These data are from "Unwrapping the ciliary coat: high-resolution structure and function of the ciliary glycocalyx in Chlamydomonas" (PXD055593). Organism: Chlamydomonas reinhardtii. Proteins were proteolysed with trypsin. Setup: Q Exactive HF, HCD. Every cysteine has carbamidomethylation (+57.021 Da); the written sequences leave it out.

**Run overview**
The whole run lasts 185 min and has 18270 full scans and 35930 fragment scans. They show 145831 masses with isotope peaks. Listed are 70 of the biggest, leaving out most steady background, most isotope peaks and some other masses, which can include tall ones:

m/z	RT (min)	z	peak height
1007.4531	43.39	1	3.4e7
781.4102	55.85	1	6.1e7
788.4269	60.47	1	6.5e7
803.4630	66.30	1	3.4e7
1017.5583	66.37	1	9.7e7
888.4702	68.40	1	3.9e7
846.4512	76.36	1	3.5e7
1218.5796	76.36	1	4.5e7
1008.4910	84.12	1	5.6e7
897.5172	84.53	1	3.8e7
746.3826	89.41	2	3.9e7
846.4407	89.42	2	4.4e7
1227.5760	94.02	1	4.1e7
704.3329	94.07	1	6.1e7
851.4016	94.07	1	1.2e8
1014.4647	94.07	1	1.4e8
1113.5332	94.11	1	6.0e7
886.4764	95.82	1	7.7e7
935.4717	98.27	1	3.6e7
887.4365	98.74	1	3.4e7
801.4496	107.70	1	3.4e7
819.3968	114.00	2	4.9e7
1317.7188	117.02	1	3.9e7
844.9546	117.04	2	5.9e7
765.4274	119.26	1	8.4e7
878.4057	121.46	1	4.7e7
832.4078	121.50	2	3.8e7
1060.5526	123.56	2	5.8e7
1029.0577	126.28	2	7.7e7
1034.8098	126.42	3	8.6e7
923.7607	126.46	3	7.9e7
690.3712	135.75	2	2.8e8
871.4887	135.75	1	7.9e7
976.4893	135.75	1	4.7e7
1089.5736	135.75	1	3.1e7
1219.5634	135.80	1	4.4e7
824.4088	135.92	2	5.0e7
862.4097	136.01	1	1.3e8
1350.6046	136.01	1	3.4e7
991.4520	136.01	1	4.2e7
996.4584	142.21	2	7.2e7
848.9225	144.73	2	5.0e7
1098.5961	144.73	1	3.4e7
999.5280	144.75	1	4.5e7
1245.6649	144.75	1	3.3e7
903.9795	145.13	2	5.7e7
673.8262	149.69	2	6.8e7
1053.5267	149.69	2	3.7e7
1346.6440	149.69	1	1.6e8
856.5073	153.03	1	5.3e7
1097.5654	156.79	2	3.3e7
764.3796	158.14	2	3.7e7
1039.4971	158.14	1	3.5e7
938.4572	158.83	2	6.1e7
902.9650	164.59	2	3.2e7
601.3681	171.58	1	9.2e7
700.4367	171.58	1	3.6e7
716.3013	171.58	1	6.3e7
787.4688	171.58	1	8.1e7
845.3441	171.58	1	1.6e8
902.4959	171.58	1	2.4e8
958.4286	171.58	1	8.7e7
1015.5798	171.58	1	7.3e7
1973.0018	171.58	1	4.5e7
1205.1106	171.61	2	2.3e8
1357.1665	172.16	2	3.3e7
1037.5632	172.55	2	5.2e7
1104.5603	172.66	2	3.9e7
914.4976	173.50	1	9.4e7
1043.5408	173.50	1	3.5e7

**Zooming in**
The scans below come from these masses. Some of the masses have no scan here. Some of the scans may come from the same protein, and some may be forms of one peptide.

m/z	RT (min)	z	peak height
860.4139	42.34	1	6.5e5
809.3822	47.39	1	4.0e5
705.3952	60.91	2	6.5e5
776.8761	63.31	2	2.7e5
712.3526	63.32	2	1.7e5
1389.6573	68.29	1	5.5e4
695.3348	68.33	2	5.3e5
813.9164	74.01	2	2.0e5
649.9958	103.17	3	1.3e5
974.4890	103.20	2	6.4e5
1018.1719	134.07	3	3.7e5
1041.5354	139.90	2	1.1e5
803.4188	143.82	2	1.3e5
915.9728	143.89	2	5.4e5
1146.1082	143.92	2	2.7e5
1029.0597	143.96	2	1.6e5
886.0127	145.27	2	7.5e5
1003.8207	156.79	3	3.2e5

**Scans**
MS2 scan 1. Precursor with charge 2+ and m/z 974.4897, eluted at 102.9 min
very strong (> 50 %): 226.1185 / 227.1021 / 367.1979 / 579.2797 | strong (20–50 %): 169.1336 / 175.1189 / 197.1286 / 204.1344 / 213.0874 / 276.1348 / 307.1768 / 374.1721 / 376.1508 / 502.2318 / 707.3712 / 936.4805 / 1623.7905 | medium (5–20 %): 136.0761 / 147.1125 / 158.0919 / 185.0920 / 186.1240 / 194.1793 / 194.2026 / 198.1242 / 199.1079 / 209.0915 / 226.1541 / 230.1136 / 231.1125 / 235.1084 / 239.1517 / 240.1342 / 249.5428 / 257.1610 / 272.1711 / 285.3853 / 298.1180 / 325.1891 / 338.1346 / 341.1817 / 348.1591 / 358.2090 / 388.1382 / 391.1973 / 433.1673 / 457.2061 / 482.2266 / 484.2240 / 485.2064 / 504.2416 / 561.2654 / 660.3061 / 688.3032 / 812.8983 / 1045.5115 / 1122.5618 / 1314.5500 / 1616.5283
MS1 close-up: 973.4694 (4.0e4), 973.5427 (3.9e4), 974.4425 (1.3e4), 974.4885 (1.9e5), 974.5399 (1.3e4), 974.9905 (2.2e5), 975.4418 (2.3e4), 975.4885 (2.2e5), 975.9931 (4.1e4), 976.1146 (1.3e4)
Peaks accounted for:
| m/z | ion |
|---|---|
| 579.2797 | y5+ |
| 367.1979 | y3+ |
| 169.1336 | a2+ |
| 502.2318 | internal QPEF |
| 197.1286 | b2+ |
| 374.1721 | internal PEF |
| 707.3712 | y6+ |
| 307.1768 | b3-H2O+ |
| 376.1508 | internal PDY |
| 204.1344 | y2+ |
| 1623.7905 | y13+ |
| 936.4805 | y8+ |
| 325.1891 | b3+ |
| 147.1125 | y1+ |
| 1122.5618 | y9+ |
| 136.0761 | immonium Y |
| 341.1817 | internal KPD |
| 561.2654 | y5-H2O+ |
| 482.2266 | y4+ |
| 358.2090 | internal TQK |
| 186.1240 | y2-H2O+ |
Leading candidate: VPQPEFQWTQKPDYGK
Confidence: 0.99

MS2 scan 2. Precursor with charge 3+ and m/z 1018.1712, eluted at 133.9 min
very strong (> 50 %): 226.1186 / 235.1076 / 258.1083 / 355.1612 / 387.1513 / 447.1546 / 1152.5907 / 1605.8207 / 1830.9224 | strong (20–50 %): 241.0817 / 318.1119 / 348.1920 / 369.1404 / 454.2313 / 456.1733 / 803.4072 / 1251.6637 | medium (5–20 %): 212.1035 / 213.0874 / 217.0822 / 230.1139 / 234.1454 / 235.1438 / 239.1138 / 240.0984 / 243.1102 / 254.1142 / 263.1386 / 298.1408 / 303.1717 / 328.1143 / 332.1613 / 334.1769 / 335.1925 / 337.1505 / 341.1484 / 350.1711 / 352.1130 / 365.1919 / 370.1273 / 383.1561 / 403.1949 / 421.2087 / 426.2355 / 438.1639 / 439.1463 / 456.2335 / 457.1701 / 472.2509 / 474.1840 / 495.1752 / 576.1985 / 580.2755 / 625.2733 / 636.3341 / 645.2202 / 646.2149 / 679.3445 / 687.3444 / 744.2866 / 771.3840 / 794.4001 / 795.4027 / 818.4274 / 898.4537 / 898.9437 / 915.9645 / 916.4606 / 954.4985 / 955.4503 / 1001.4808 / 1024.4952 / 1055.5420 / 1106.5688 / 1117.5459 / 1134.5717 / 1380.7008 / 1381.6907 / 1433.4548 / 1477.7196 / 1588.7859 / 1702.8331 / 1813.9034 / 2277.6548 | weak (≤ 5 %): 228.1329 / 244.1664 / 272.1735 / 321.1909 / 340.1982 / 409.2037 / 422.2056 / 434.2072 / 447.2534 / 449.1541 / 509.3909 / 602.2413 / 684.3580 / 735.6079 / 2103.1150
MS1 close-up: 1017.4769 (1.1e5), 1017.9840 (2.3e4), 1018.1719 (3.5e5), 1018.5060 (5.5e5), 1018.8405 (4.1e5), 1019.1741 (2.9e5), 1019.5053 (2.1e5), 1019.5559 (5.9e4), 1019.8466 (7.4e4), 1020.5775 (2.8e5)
Peaks accounted for:
| m/z | ion |
|---|---|
| 1830.9224 | y16+ |
| 447.1546 | b3+ |
| 1605.8207 | y14+ |
| 387.1513 | internal QEE |
| 355.1612 | internal PQE |
| 1152.5907 | y10+ |
| 318.1119 | b2+ |
| 348.1920 | internal YAL |
| 454.2313 | internal PQEV |
| 803.4072 | y14++ |
| 369.1404 | internal QEE-H2O |
| 1251.6637 | y11+ |
| 576.1985 | b4+ |
| 335.1925 | y3+ |
| 645.2202 | b5-H2O+ |
| 1134.5717 | y10-H2O+ |
| 744.2866 | b6-H2O+ |
| 1380.7008 | y12+ |
| 474.1840 | internal QEES |
| 771.3840 | y7+ |
| 1813.9034 | y16-NH3+ |
| 334.1769 | internal VYA |
| 421.2087 | internal SVYA |
| 1588.7859 | y14-NH3+ |
| 332.1613 | internal SVY-H2O |
| 916.4606 | y16++ M+1 |
| 350.1711 | internal SVY |
| 383.1561 | b3-CH4SO+ |
| 234.1454 | y2+ |
| 580.2755 | internal PQPQE |
| 915.9645 | y16++ |
| 337.1505 | internal PQE-H2O |
| 254.1142 | b2-CH4SO+ |
| 679.3445 | internal PQPQEV |
| 794.4001 | y14-H2O++ |
| 472.2509 | y4+ |
| 1055.5420 | y9+ |
| 625.2733 | internal PAMHTS |
Leading candidate: (ac)-M(ox)QEESVYALIPQPQEVPQRPAMHTSK
Confidence: 0.99

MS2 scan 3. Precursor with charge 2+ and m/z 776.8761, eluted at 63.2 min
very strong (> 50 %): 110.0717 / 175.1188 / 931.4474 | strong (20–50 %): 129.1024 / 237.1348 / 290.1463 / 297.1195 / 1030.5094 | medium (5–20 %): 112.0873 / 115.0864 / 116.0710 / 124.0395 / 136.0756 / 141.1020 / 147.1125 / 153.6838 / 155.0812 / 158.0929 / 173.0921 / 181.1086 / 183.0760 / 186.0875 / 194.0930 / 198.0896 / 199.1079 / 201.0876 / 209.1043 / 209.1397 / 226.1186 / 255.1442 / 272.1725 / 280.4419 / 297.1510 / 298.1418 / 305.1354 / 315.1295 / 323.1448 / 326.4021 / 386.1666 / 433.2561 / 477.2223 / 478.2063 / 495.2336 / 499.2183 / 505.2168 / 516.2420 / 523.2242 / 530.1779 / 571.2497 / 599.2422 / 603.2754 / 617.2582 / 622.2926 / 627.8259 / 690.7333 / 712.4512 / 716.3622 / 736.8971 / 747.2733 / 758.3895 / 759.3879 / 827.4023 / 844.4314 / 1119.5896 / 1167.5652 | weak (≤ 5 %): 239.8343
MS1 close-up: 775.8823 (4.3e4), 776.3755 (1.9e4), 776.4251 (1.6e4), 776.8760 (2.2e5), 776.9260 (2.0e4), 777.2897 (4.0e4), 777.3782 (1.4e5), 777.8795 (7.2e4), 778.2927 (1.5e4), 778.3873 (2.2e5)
Peaks accounted for:
| m/z | ion |
|---|---|
| 110.0717 | immonium H |
| 175.1188 | y1+ |
| 931.4474 | y8+ |
| 1030.5094 | y9+ |
| 297.1195 | b3-H2O+ |
| 237.1348 | internal HV |
| 290.1463 | y2+ |
| 158.0929 | y1-NH3+ |
| 603.2754 | y5+ |
| 516.2420 | y4+ |
| 209.1397 | internal HV-CO |
| 499.2183 | y4-NH3+ |
| 495.2336 | a5+ |
| 315.1295 | b3+ |
| 1167.5652 | y10+ |
| 112.0873 | immonium R-NH3 |
| 523.2242 | b5+ |
| 209.1043 | internal AH |
| 622.2926 | b6+ |
| 173.0921 | a2+ |
| 716.3622 | y6+ |
| 186.0875 | internal AN |
| 505.2168 | b5-H2O+ |
| 183.0760 | b2-H2O+ |
| 386.1666 | b4+ |
| 181.1086 | internal AH-CO |
| 201.0876 | b2+ |
| 323.1448 | internal NAH |
Leading candidate: EANAHVSQLSPEDR
Confidence: 0.99

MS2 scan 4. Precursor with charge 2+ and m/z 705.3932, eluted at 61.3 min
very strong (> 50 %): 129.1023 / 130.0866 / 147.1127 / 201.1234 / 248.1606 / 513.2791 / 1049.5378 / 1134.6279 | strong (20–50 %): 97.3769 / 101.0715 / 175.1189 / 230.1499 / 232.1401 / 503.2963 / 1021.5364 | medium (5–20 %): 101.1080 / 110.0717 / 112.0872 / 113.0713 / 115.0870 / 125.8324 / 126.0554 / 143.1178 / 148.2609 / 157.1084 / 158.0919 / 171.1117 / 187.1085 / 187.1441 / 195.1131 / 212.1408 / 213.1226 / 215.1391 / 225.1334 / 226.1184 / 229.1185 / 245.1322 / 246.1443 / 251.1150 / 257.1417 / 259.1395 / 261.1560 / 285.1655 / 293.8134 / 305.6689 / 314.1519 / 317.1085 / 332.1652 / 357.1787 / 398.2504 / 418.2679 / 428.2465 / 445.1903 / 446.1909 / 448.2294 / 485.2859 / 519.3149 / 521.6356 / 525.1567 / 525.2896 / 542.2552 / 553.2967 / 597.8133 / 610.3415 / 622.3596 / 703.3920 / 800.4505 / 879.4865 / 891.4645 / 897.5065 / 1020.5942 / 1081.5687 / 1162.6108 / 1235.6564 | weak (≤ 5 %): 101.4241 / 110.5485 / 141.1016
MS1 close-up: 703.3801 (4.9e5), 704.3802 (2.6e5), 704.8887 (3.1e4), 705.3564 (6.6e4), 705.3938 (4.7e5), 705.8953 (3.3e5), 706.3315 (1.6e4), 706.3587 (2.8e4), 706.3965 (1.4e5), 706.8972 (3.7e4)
Peaks accounted for:
| m/z | ion |
|---|---|
| 129.1023 | y1-H2O+ |
| 147.1127 | y1+ |
| 248.1606 | y2+ |
| 513.2791 | b4+ |
| 130.0866 | y1-NH3+ |
| 1134.6279 | a11+ |
| 201.1234 | a2+ |
| 1049.5378 | b10+ |
| 101.0715 | immonium Q |
| 230.1499 | y2-H2O+ |
| 1021.5364 | a10+ |
| 229.1185 | b2+ |
| 112.0872 | immonium R-NH3 |
| 897.5065 | y9+ |
| 187.1441 | internal LT-CO |
| 1162.6108 | b11+ |
| 891.4645 | b8+ |
| 418.2679 | y4+ |
| 800.4505 | y8+ |
| 285.1655 | internal QR |
| 398.2504 | internal LQR |
| 195.1131 | internal PP |
| 101.1080 | immonium K |
| 215.1391 | internal LT |
| 553.2967 | internal PPSTGL |
| 485.2859 | a4+ |
| 143.1178 | internal GL-CO |
| 357.1787 | b3+ |
| 519.3149 | y5+ |
| 703.3920 | y7+ |
| 879.4865 | y9-H2O+ |
| 171.1117 | internal GL |
Leading candidate: DLQRPPPSTGLTK
Confidence: 0.99

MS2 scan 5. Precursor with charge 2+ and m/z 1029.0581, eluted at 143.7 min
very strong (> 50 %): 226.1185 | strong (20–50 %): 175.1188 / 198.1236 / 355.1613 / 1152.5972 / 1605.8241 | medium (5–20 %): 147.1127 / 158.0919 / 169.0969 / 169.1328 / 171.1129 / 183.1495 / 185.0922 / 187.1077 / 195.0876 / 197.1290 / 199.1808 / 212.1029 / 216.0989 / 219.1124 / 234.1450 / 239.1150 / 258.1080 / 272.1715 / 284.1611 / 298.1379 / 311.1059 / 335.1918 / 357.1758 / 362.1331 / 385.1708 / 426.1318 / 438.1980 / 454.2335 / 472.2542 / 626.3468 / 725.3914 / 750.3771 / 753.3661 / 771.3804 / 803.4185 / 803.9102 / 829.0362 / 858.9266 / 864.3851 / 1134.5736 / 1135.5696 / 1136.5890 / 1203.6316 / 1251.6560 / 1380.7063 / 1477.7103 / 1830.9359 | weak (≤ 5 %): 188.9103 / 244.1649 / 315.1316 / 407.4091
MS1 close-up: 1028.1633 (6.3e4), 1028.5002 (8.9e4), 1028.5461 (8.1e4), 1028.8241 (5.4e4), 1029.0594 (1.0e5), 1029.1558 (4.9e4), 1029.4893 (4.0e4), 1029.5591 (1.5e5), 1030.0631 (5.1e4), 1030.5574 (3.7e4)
Against scan 2, the neutral mass is about 995.39 Da lighter. Shared peaks include scan 2's y4+, y7+, y10+, y11+, y12+, y14+, y14++ and y16+.
Peaks accounted for:
| m/z | ion |
|---|---|
| 355.1613 | internal PQE |
| 1605.8241 | y14+ |
| 1152.5972 | y10+ |
| 454.2335 | y4-H2O+ |
| 199.1808 | a2+ |
| 1135.5696 | y10-NH3+ |
| 1251.6560 | y11+ |
| 147.1127 | y1+ |
| 357.1758 | internal QEV |
| 803.4185 | y14++ |
| 1134.5736 | y10-H2O+ |
| 1380.7063 | y12+ |
| 858.9266 | y15-NH3++ |
| 753.3661 | y7-H2O+ |
| 335.1918 | y3+ |
| 771.3804 | y7+ |
| 1830.9359 | y16+ |
| 234.1450 | y2+ |
| 472.2542 | y4+ |
| 626.3468 | y11++ |
Leading candidate: LIPQPQEVPQRPAMHTSK
Confidence: 0.99

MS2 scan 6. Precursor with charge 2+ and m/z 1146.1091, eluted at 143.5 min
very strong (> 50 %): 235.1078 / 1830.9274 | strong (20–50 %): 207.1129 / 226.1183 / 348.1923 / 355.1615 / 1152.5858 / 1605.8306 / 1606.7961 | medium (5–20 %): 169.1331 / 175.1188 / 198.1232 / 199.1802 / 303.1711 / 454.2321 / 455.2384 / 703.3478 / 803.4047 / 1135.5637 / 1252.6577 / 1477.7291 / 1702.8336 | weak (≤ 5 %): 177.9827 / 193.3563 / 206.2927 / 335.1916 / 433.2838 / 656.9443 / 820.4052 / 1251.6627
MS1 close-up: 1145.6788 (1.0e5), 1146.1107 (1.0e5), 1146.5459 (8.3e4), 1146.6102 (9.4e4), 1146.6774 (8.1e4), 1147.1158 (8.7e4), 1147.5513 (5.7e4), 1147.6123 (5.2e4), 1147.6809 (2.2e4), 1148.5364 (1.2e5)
Against scan 5, the neutral mass is about 234.10 Da heavier. Shared peaks include that scan's y3+, y10+, y11+, y14+, y14++ and y16+.
Peaks accounted for:
| m/z | ion |
|---|---|
| 235.1078 | b2+ |
| 1830.9274 | y16+ |
| 348.1923 | b3+ |
| 226.1183 | internal PQ |
| 207.1129 | a2+ |
| 1605.8306 | y14+ |
| 1152.5858 | y10+ |
| 355.1615 | internal PQE |
| 198.1232 | internal PQ-CO |
| 454.2321 | internal PQEV |
| 1135.5637 | y10-NH3+ |
| 803.4047 | y14++ |
| 1251.6627 | y11+ |
| 335.1916 | y3+ |
Leading candidate: YALIPQPQEVPQRPAMHTSK
Confidence: 0.90

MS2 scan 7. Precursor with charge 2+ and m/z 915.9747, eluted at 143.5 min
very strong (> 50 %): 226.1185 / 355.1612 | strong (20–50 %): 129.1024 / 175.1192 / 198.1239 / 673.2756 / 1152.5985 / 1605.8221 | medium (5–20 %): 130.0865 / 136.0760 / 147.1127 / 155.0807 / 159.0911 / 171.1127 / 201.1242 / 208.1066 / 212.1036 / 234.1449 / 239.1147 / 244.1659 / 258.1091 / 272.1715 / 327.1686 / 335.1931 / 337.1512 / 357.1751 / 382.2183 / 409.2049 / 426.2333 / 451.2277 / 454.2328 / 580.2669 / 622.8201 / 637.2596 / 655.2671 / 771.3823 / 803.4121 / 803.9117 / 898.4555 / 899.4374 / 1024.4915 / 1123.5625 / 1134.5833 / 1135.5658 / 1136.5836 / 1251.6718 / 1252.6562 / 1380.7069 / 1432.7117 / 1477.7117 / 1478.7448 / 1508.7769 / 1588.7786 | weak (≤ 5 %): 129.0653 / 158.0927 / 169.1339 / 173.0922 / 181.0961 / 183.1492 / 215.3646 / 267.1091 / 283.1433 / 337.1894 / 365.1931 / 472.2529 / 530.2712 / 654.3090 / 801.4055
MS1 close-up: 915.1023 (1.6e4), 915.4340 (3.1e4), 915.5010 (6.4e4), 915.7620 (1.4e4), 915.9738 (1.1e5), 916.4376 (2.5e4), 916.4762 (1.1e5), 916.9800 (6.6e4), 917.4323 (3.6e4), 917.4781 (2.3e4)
Relative to scan 5, the neutral mass is about 226.17 Da lighter. The peaks in common include scan 5's y3+, y4+, y7+, y10+, y11+, y12+, y14+ and y14++.
Peaks accounted for:
| m/z | ion |
|---|---|
| 226.1185 | b2+ |
| 355.1612 | internal PQE |
| 1152.5985 | y10+ |
| 198.1239 | a2+ |
| 1605.8221 | y14+ |
| 129.1024 | y1-H2O+ |
| 454.2328 | internal PQEV |
| 258.1091 | internal QE |
| 234.1449 | y2+ |
| 147.1127 | y1+ |
| 1135.5658 | y10-NH3+ |
| 1134.5833 | y10-H2O+ |
| 335.1931 | y3+ |
| 1380.7069 | y12+ |
| 337.1512 | internal PQE-H2O |
| 803.9117 | y14++ M+1 |
| 1478.7448 | b13-H2O+ |
| 803.4121 | y14++ |
| 771.3823 | y7+ |
| 1251.6718 | y11+ |
| 382.2183 | internal PQR |
| 130.0865 | y1-NH3+ |
| 357.1751 | internal QEV |
| 1588.7786 | y14-NH3+ |
| 580.2669 | b5+ |
| 1508.7769 | y13+ |
| 208.1066 | b2-H2O+ |
| 239.1147 | internal HT |
| 451.2277 | b4+ |
| 472.2529 | y4+ |
Leading candidate: PQPQEVPQRPAMHTSK
Confidence: 0.99

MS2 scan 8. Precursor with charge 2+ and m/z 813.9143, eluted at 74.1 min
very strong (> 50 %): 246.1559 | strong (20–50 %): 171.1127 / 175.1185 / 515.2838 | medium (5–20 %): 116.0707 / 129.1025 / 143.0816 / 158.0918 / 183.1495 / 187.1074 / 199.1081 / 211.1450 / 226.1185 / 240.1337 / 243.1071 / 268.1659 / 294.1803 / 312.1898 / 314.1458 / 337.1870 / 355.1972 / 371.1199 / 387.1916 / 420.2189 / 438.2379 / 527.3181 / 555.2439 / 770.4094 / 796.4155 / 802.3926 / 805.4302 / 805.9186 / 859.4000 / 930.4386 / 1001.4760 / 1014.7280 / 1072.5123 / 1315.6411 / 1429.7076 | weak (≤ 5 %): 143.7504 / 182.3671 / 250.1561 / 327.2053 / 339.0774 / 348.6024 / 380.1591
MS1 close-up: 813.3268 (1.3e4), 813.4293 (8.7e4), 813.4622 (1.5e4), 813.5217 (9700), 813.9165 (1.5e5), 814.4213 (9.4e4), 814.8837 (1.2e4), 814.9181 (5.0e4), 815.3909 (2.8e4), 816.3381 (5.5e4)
Peaks accounted for:
| m/z | ion |
|---|---|
| 246.1559 | y2+ |
| 175.1185 | y1+ |
| 171.1127 | a2+ |
| 1072.5123 | y14+ |
| 199.1081 | b2+ |
| 930.4386 | y12+ |
| 1001.4760 | y13+ |
| 183.1495 | internal PL-CO |
| 859.4000 | y11+ |
| 211.1450 | internal PL |
| 268.1659 | internal PLG |
| 294.1803 | b3-H2O+ |
| 355.1972 | internal PLGS |
| 1315.6411 | y17+ |
| 438.2379 | b5-H2O+ |
| 312.1898 | b3+ |
| 187.1074 | internal SV |
| 243.1071 | internal AGGG |
| 158.0918 | y1-NH3+ |
| 143.0816 | internal AA |
Leading candidate: TPLGSVAAAGGGAGAGADAR
Confidence: 0.90

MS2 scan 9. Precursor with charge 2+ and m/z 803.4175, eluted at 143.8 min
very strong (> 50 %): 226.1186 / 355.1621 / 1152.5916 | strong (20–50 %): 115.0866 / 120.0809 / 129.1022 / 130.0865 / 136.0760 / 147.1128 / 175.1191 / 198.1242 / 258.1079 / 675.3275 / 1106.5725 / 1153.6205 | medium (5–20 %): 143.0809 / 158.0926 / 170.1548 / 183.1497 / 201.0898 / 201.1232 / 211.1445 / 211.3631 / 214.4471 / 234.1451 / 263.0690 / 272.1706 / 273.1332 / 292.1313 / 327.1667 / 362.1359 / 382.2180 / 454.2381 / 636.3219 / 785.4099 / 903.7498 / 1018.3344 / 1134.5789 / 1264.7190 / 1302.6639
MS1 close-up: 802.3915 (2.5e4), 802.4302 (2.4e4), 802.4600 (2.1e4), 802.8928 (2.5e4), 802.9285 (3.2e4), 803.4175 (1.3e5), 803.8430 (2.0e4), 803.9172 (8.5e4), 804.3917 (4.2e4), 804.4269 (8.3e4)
Against scan 7, this peptide measures about 225.11 Da lighter. The peaks in common include scan 7's b2+, y1+, y2+ and y10+. Shifted by that mass: scan 7's b5+ to 355.1621 (b3+ here).
Peaks accounted for:
| m/z | ion |
|---|---|
| 226.1186 | b2+ |
| 355.1621 | b3+ |
| 1152.5916 | y10+ |
| 147.1128 | y1+ |
| 129.1022 | y1-H2O+ |
| 130.0865 | y1-NH3+ |
| 1106.5725 | a10+ |
| 198.1242 | a2+ |
| 258.1079 | internal QE |
| 234.1451 | y2+ |
| 454.2381 | y4-H2O+ |
| 1134.5789 | b10+ |
| 636.3219 | b11++ |
| 327.1667 | a3+ |
| 382.2180 | internal PQR |
Leading candidate: PQEVPQRPAMHTSK
Confidence: 0.99

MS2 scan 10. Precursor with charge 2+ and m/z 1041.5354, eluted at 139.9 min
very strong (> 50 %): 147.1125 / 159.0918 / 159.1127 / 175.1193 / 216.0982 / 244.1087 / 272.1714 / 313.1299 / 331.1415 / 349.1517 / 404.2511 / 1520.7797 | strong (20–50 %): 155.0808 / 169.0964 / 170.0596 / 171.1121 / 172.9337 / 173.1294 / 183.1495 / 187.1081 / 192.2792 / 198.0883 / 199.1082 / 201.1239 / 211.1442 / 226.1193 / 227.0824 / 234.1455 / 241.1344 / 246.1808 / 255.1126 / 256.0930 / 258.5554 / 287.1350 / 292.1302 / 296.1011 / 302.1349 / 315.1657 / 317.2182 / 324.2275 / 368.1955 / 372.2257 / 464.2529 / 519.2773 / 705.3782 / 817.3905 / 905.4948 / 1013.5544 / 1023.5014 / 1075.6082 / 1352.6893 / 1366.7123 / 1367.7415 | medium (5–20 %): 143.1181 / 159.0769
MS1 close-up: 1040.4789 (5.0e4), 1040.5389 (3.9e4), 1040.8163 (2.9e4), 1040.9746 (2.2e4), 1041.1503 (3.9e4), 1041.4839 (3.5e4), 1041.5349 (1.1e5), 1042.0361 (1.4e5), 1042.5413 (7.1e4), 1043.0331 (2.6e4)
Peaks accounted for:
| m/z | ion |
|---|---|
| 331.1415 | b3+ |
| 404.2511 | y4+ |
| 159.0918 | immonium W |
| 1520.7797 | y15-H2O+ |
| 313.1299 | b3-H2O+ |
| 147.1125 | y1+ |
| 244.1087 | b2+ |
| 349.1517 | internal YQG |
| 519.2773 | y5+ |
| 705.3782 | y7+ |
| 1366.7123 | y13+ |
| 246.1808 | y2+ |
| 1075.6082 | y11+ |
| 905.4948 | y9+ |
| 302.1349 | internal SVD |
| 287.1350 | internal NTA |
| 315.1657 | internal VNT |
| 317.2182 | y3+ |
Leading candidate: WGSVNTAYQGLSLSVDSAVK
Confidence: 0.99

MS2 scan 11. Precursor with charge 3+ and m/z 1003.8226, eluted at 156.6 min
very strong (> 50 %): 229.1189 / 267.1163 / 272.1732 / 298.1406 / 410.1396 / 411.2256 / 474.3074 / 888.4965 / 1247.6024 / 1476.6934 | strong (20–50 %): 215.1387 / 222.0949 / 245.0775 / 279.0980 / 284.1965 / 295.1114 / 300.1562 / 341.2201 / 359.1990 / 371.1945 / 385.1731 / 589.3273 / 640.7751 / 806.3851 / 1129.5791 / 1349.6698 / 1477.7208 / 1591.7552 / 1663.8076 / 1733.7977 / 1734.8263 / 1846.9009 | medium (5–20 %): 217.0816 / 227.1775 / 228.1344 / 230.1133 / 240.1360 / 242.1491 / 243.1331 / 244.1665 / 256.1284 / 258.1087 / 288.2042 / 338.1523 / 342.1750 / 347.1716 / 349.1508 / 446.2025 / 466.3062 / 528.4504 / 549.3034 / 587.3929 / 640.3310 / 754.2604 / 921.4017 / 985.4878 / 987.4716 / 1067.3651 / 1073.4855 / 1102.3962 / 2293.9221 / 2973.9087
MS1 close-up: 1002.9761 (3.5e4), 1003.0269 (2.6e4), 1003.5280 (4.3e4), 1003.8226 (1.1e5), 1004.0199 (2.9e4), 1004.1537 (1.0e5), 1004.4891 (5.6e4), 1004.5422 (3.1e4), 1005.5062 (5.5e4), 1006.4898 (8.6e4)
Peaks accounted for: none
Leading candidate: no reliable match

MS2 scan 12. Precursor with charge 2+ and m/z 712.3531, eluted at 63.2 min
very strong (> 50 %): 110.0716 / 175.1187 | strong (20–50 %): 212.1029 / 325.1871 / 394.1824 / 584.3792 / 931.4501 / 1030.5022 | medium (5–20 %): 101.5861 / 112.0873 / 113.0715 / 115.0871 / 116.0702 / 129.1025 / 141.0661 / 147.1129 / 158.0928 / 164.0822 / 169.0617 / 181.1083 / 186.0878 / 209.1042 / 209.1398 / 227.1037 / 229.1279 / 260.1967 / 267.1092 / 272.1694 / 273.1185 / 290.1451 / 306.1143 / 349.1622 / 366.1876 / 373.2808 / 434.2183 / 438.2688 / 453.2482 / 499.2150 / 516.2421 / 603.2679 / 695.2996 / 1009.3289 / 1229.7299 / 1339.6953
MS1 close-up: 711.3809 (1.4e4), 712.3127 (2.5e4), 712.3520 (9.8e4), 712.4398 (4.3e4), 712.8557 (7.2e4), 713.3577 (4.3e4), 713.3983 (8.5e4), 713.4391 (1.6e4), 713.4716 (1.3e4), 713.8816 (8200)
Compared with scan 3, the neutral mass is about 129.05 Da lighter. The two peak together, so the shorter may have broken off the longer in the ion source. Recurring here: that scan's y1+, y2+, y4+, y5+, y8+ and y9+. Shifted by that mass: that scan's b3+ to 186.0878 (b2+ here), b5+ to 394.1824 (b4+ here).
Peaks accounted for:
| m/z | ion |
|---|---|
| 110.0716 | immonium H |
| 175.1187 | y1+ |
| 931.4501 | y8+ |
| 1030.5022 | y9+ |
| 394.1824 | b4+ |
| 186.0878 | b2+ |
| 366.1876 | a4+ |
| 290.1451 | y2+ |
| 158.0928 | a2+ |
| 209.1042 | internal AH |
| 227.1037 | internal PE |
| 181.1083 | internal AH-CO |
| 499.2150 | y4-NH3+ |
| 112.0873 | immonium R-NH3 |
| 169.0617 | b2-NH3+ |
| 516.2421 | y4+ |
| 229.1279 | a3+ |
| 273.1185 | y2-NH3+ |
| 603.2679 | y5+ |
Leading candidate: ANAHVSQLSPEDR
Confidence: 0.99

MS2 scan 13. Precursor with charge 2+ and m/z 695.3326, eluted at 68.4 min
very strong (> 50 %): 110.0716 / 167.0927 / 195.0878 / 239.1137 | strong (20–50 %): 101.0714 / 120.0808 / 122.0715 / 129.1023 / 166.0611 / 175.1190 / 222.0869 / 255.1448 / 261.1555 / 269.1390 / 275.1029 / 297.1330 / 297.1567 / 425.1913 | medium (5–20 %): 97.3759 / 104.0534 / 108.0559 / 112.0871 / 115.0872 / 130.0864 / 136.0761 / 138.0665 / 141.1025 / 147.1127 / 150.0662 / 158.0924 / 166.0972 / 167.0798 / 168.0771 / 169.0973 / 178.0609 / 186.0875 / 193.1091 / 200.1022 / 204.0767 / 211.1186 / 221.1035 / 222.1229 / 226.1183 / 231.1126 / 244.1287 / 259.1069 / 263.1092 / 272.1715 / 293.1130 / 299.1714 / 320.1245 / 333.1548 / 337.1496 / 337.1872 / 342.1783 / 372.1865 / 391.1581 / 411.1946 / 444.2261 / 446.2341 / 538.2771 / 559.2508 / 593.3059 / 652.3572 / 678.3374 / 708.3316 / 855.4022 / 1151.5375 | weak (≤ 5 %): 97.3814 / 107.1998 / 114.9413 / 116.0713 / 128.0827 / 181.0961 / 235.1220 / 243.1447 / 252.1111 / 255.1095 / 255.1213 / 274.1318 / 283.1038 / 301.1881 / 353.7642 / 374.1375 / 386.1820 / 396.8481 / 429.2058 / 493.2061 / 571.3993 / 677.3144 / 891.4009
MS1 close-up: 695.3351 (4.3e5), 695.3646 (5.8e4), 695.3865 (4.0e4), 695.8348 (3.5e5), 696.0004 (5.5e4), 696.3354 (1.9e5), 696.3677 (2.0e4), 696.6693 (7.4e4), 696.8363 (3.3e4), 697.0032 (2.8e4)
Peaks accounted for:
| m/z | ion |
|---|---|
| 239.1137 | b2+ |
| 110.0716 | immonium H |
| 129.1023 | y1-H2O+ |
| 120.0808 | immonium F |
| 297.1567 | internal PAQ |
| 101.0714 | immonium Q |
| 261.1555 | y2+ |
| 593.3059 | y5+ |
| 446.2341 | y4+ |
| 211.1186 | a2+ |
| 559.2508 | internal PAQFD |
| 221.1035 | b2-H2O+ |
| 1151.5375 | y10+ |
| 147.1127 | y1+ |
| 444.2261 | internal PAQF |
| 708.3316 | y6+ |
| 130.0864 | y1-NH3+ |
| 855.4022 | y7+ |
| 391.1581 | internal QFD |
| 372.1865 | y3-NH3+ |
| 320.1245 | internal DFG |
| 333.1548 | b6-NH3++ |
| 244.1287 | y2-NH3+ |
| 429.2058 | y4-NH3+ |
| 243.1447 | y2-H2O+ |
Leading candidate: THPAQFDFGQNK
Confidence: 0.99

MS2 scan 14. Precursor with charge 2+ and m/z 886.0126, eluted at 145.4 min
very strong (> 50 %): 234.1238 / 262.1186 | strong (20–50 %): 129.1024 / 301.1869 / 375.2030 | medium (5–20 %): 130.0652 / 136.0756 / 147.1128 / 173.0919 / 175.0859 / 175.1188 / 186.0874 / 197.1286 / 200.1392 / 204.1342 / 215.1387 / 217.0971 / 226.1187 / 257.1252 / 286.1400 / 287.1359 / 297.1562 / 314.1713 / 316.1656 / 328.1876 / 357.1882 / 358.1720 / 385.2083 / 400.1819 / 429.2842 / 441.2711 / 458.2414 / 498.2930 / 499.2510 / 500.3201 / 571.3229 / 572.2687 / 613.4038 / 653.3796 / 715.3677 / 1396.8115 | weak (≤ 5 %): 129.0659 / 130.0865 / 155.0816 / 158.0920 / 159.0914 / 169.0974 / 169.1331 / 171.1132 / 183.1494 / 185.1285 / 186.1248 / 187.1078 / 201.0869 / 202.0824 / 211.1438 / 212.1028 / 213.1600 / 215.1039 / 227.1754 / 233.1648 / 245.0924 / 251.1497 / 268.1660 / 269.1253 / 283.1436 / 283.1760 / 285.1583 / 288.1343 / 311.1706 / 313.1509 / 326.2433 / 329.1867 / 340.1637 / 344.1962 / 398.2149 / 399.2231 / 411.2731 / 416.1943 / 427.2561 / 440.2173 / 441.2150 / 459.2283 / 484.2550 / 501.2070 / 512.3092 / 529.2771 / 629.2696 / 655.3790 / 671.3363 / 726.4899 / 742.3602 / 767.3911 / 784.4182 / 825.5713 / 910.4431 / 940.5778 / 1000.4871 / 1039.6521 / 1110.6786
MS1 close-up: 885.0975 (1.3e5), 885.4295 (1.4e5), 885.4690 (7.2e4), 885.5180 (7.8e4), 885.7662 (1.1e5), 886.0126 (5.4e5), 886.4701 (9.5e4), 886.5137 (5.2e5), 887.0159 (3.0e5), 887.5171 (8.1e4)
Peaks accounted for:
| m/z | ion |
|---|---|
| 234.1238 | a2+ |
| 262.1186 | b2+ |
| 301.1869 | y3+ |
| 129.1024 | y1-H2O+ |
| 375.2030 | b3+ |
| 429.2842 | y4+ |
| 328.1876 | internal DVI |
| 358.1720 | b3-NH3+ |
| 215.1387 | internal IT |
| 200.1392 | internal AK |
| 204.1342 | y2+ |
| 147.1128 | y1+ |
| 287.1359 | internal TAN |
| 197.1286 | internal IT-H2O |
| 400.1819 | internal NAVD |
| 385.2083 | internal AVDV |
| 458.2414 | b4-H2O+ |
| 613.4038 | y6+ |
| 173.0919 | internal TA |
| 186.0874 | internal AN |
| 441.2711 | internal DVIL |
| 314.1713 | internal VDV |
| 1396.8115 | y14+ |
| 286.1400 | internal AVD |
| 257.1252 | internal ANA |
| 500.3201 | y5+ |
| 357.1882 | b3-H2O+ |
| 155.0816 | internal PG |
| 283.1760 | y3-H2O+ |
| 726.4899 | y7+ |
| 940.5778 | y9+ |
| 1039.6521 | y10+ |
| 158.0920 | internal AN-CO |
| 215.1039 | internal VD |
| 130.0865 | y1-NH3+ |
| 269.1253 | internal TAN-H2O |
| 411.2731 | y4-H2O+ |
| 185.1285 | internal LA |
| 245.0924 | b2-NH3+ |
| 213.1600 | internal VI |
| 171.1132 | internal AV |
| 187.1078 | y2-NH3+ |
| 459.2283 | b4-NH3+ |
| 1110.6786 | y11+ |
| 427.2561 | internal VDVI |
| 285.1583 | internal NAV |
| 186.1248 | y2-H2O+ |
| 326.2433 | internal VIL |
| 227.1754 | internal IL |
| 529.2771 | b5-H2O+ |
Leading candidate: NFITANAVDVILAKPGK
Confidence: 0.99

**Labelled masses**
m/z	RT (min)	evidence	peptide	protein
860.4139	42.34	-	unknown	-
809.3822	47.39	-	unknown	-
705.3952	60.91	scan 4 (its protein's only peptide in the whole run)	DLQRPPPSTGLTK	FAP141 (rests on one peptide)
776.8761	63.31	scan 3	EANAHVSQLSPEDR	Uncharacterized protein (A8J098)
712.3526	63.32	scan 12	ANAHVSQLSPEDR	Uncharacterized protein (A8J098)
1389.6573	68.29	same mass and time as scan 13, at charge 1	THPAQFDFGQNK	Uncharacterized protein (A8J098)
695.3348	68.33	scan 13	THPAQFDFGQNK	Uncharacterized protein (A8J098)
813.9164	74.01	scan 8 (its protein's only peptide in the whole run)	TPLGSVAAAGGGAGAGADAR	VIT domain-containing protein (A0A2K3DQQ3) (rests on one peptide)
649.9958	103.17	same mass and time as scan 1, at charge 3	VPQPEFQWTQKPDYGK	Uncharacterized protein (A8J098)
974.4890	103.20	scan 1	VPQPEFQWTQKPDYGK	Uncharacterized protein (A8J098)
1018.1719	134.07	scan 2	(ac)-M(ox)QEESVYALIPQPQEVPQRPAMHTSK	Uncharacterized protein (A8J098)
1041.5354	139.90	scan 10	WGSVNTAYQGLSLSVDSAVK	Uncharacterized protein (A8J098)
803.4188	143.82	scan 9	PQEVPQRPAMHTSK	Uncharacterized protein (A8J098)
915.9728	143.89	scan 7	PQPQEVPQRPAMHTSK	Uncharacterized protein (A8J098)
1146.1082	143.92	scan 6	YALIPQPQEVPQRPAMHTSK	Uncharacterized protein (A8J098)
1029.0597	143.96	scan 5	LIPQPQEVPQRPAMHTSK	Uncharacterized protein (A8J098)
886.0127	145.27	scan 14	NFITANAVDVILAKPGK	Uncharacterized protein (A8J098)
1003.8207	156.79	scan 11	unknown	-

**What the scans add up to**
- Scans 1, 2, 3, 5, 6, 7, 9, 10, 12, 13 and 14: 11 peptides of Uncharacterized protein (CHLRE_09g393954v5, A8J098). These scans cover residues 1-26, 31-42, 103-135, 165-178 and 189-208 of its 240 residues.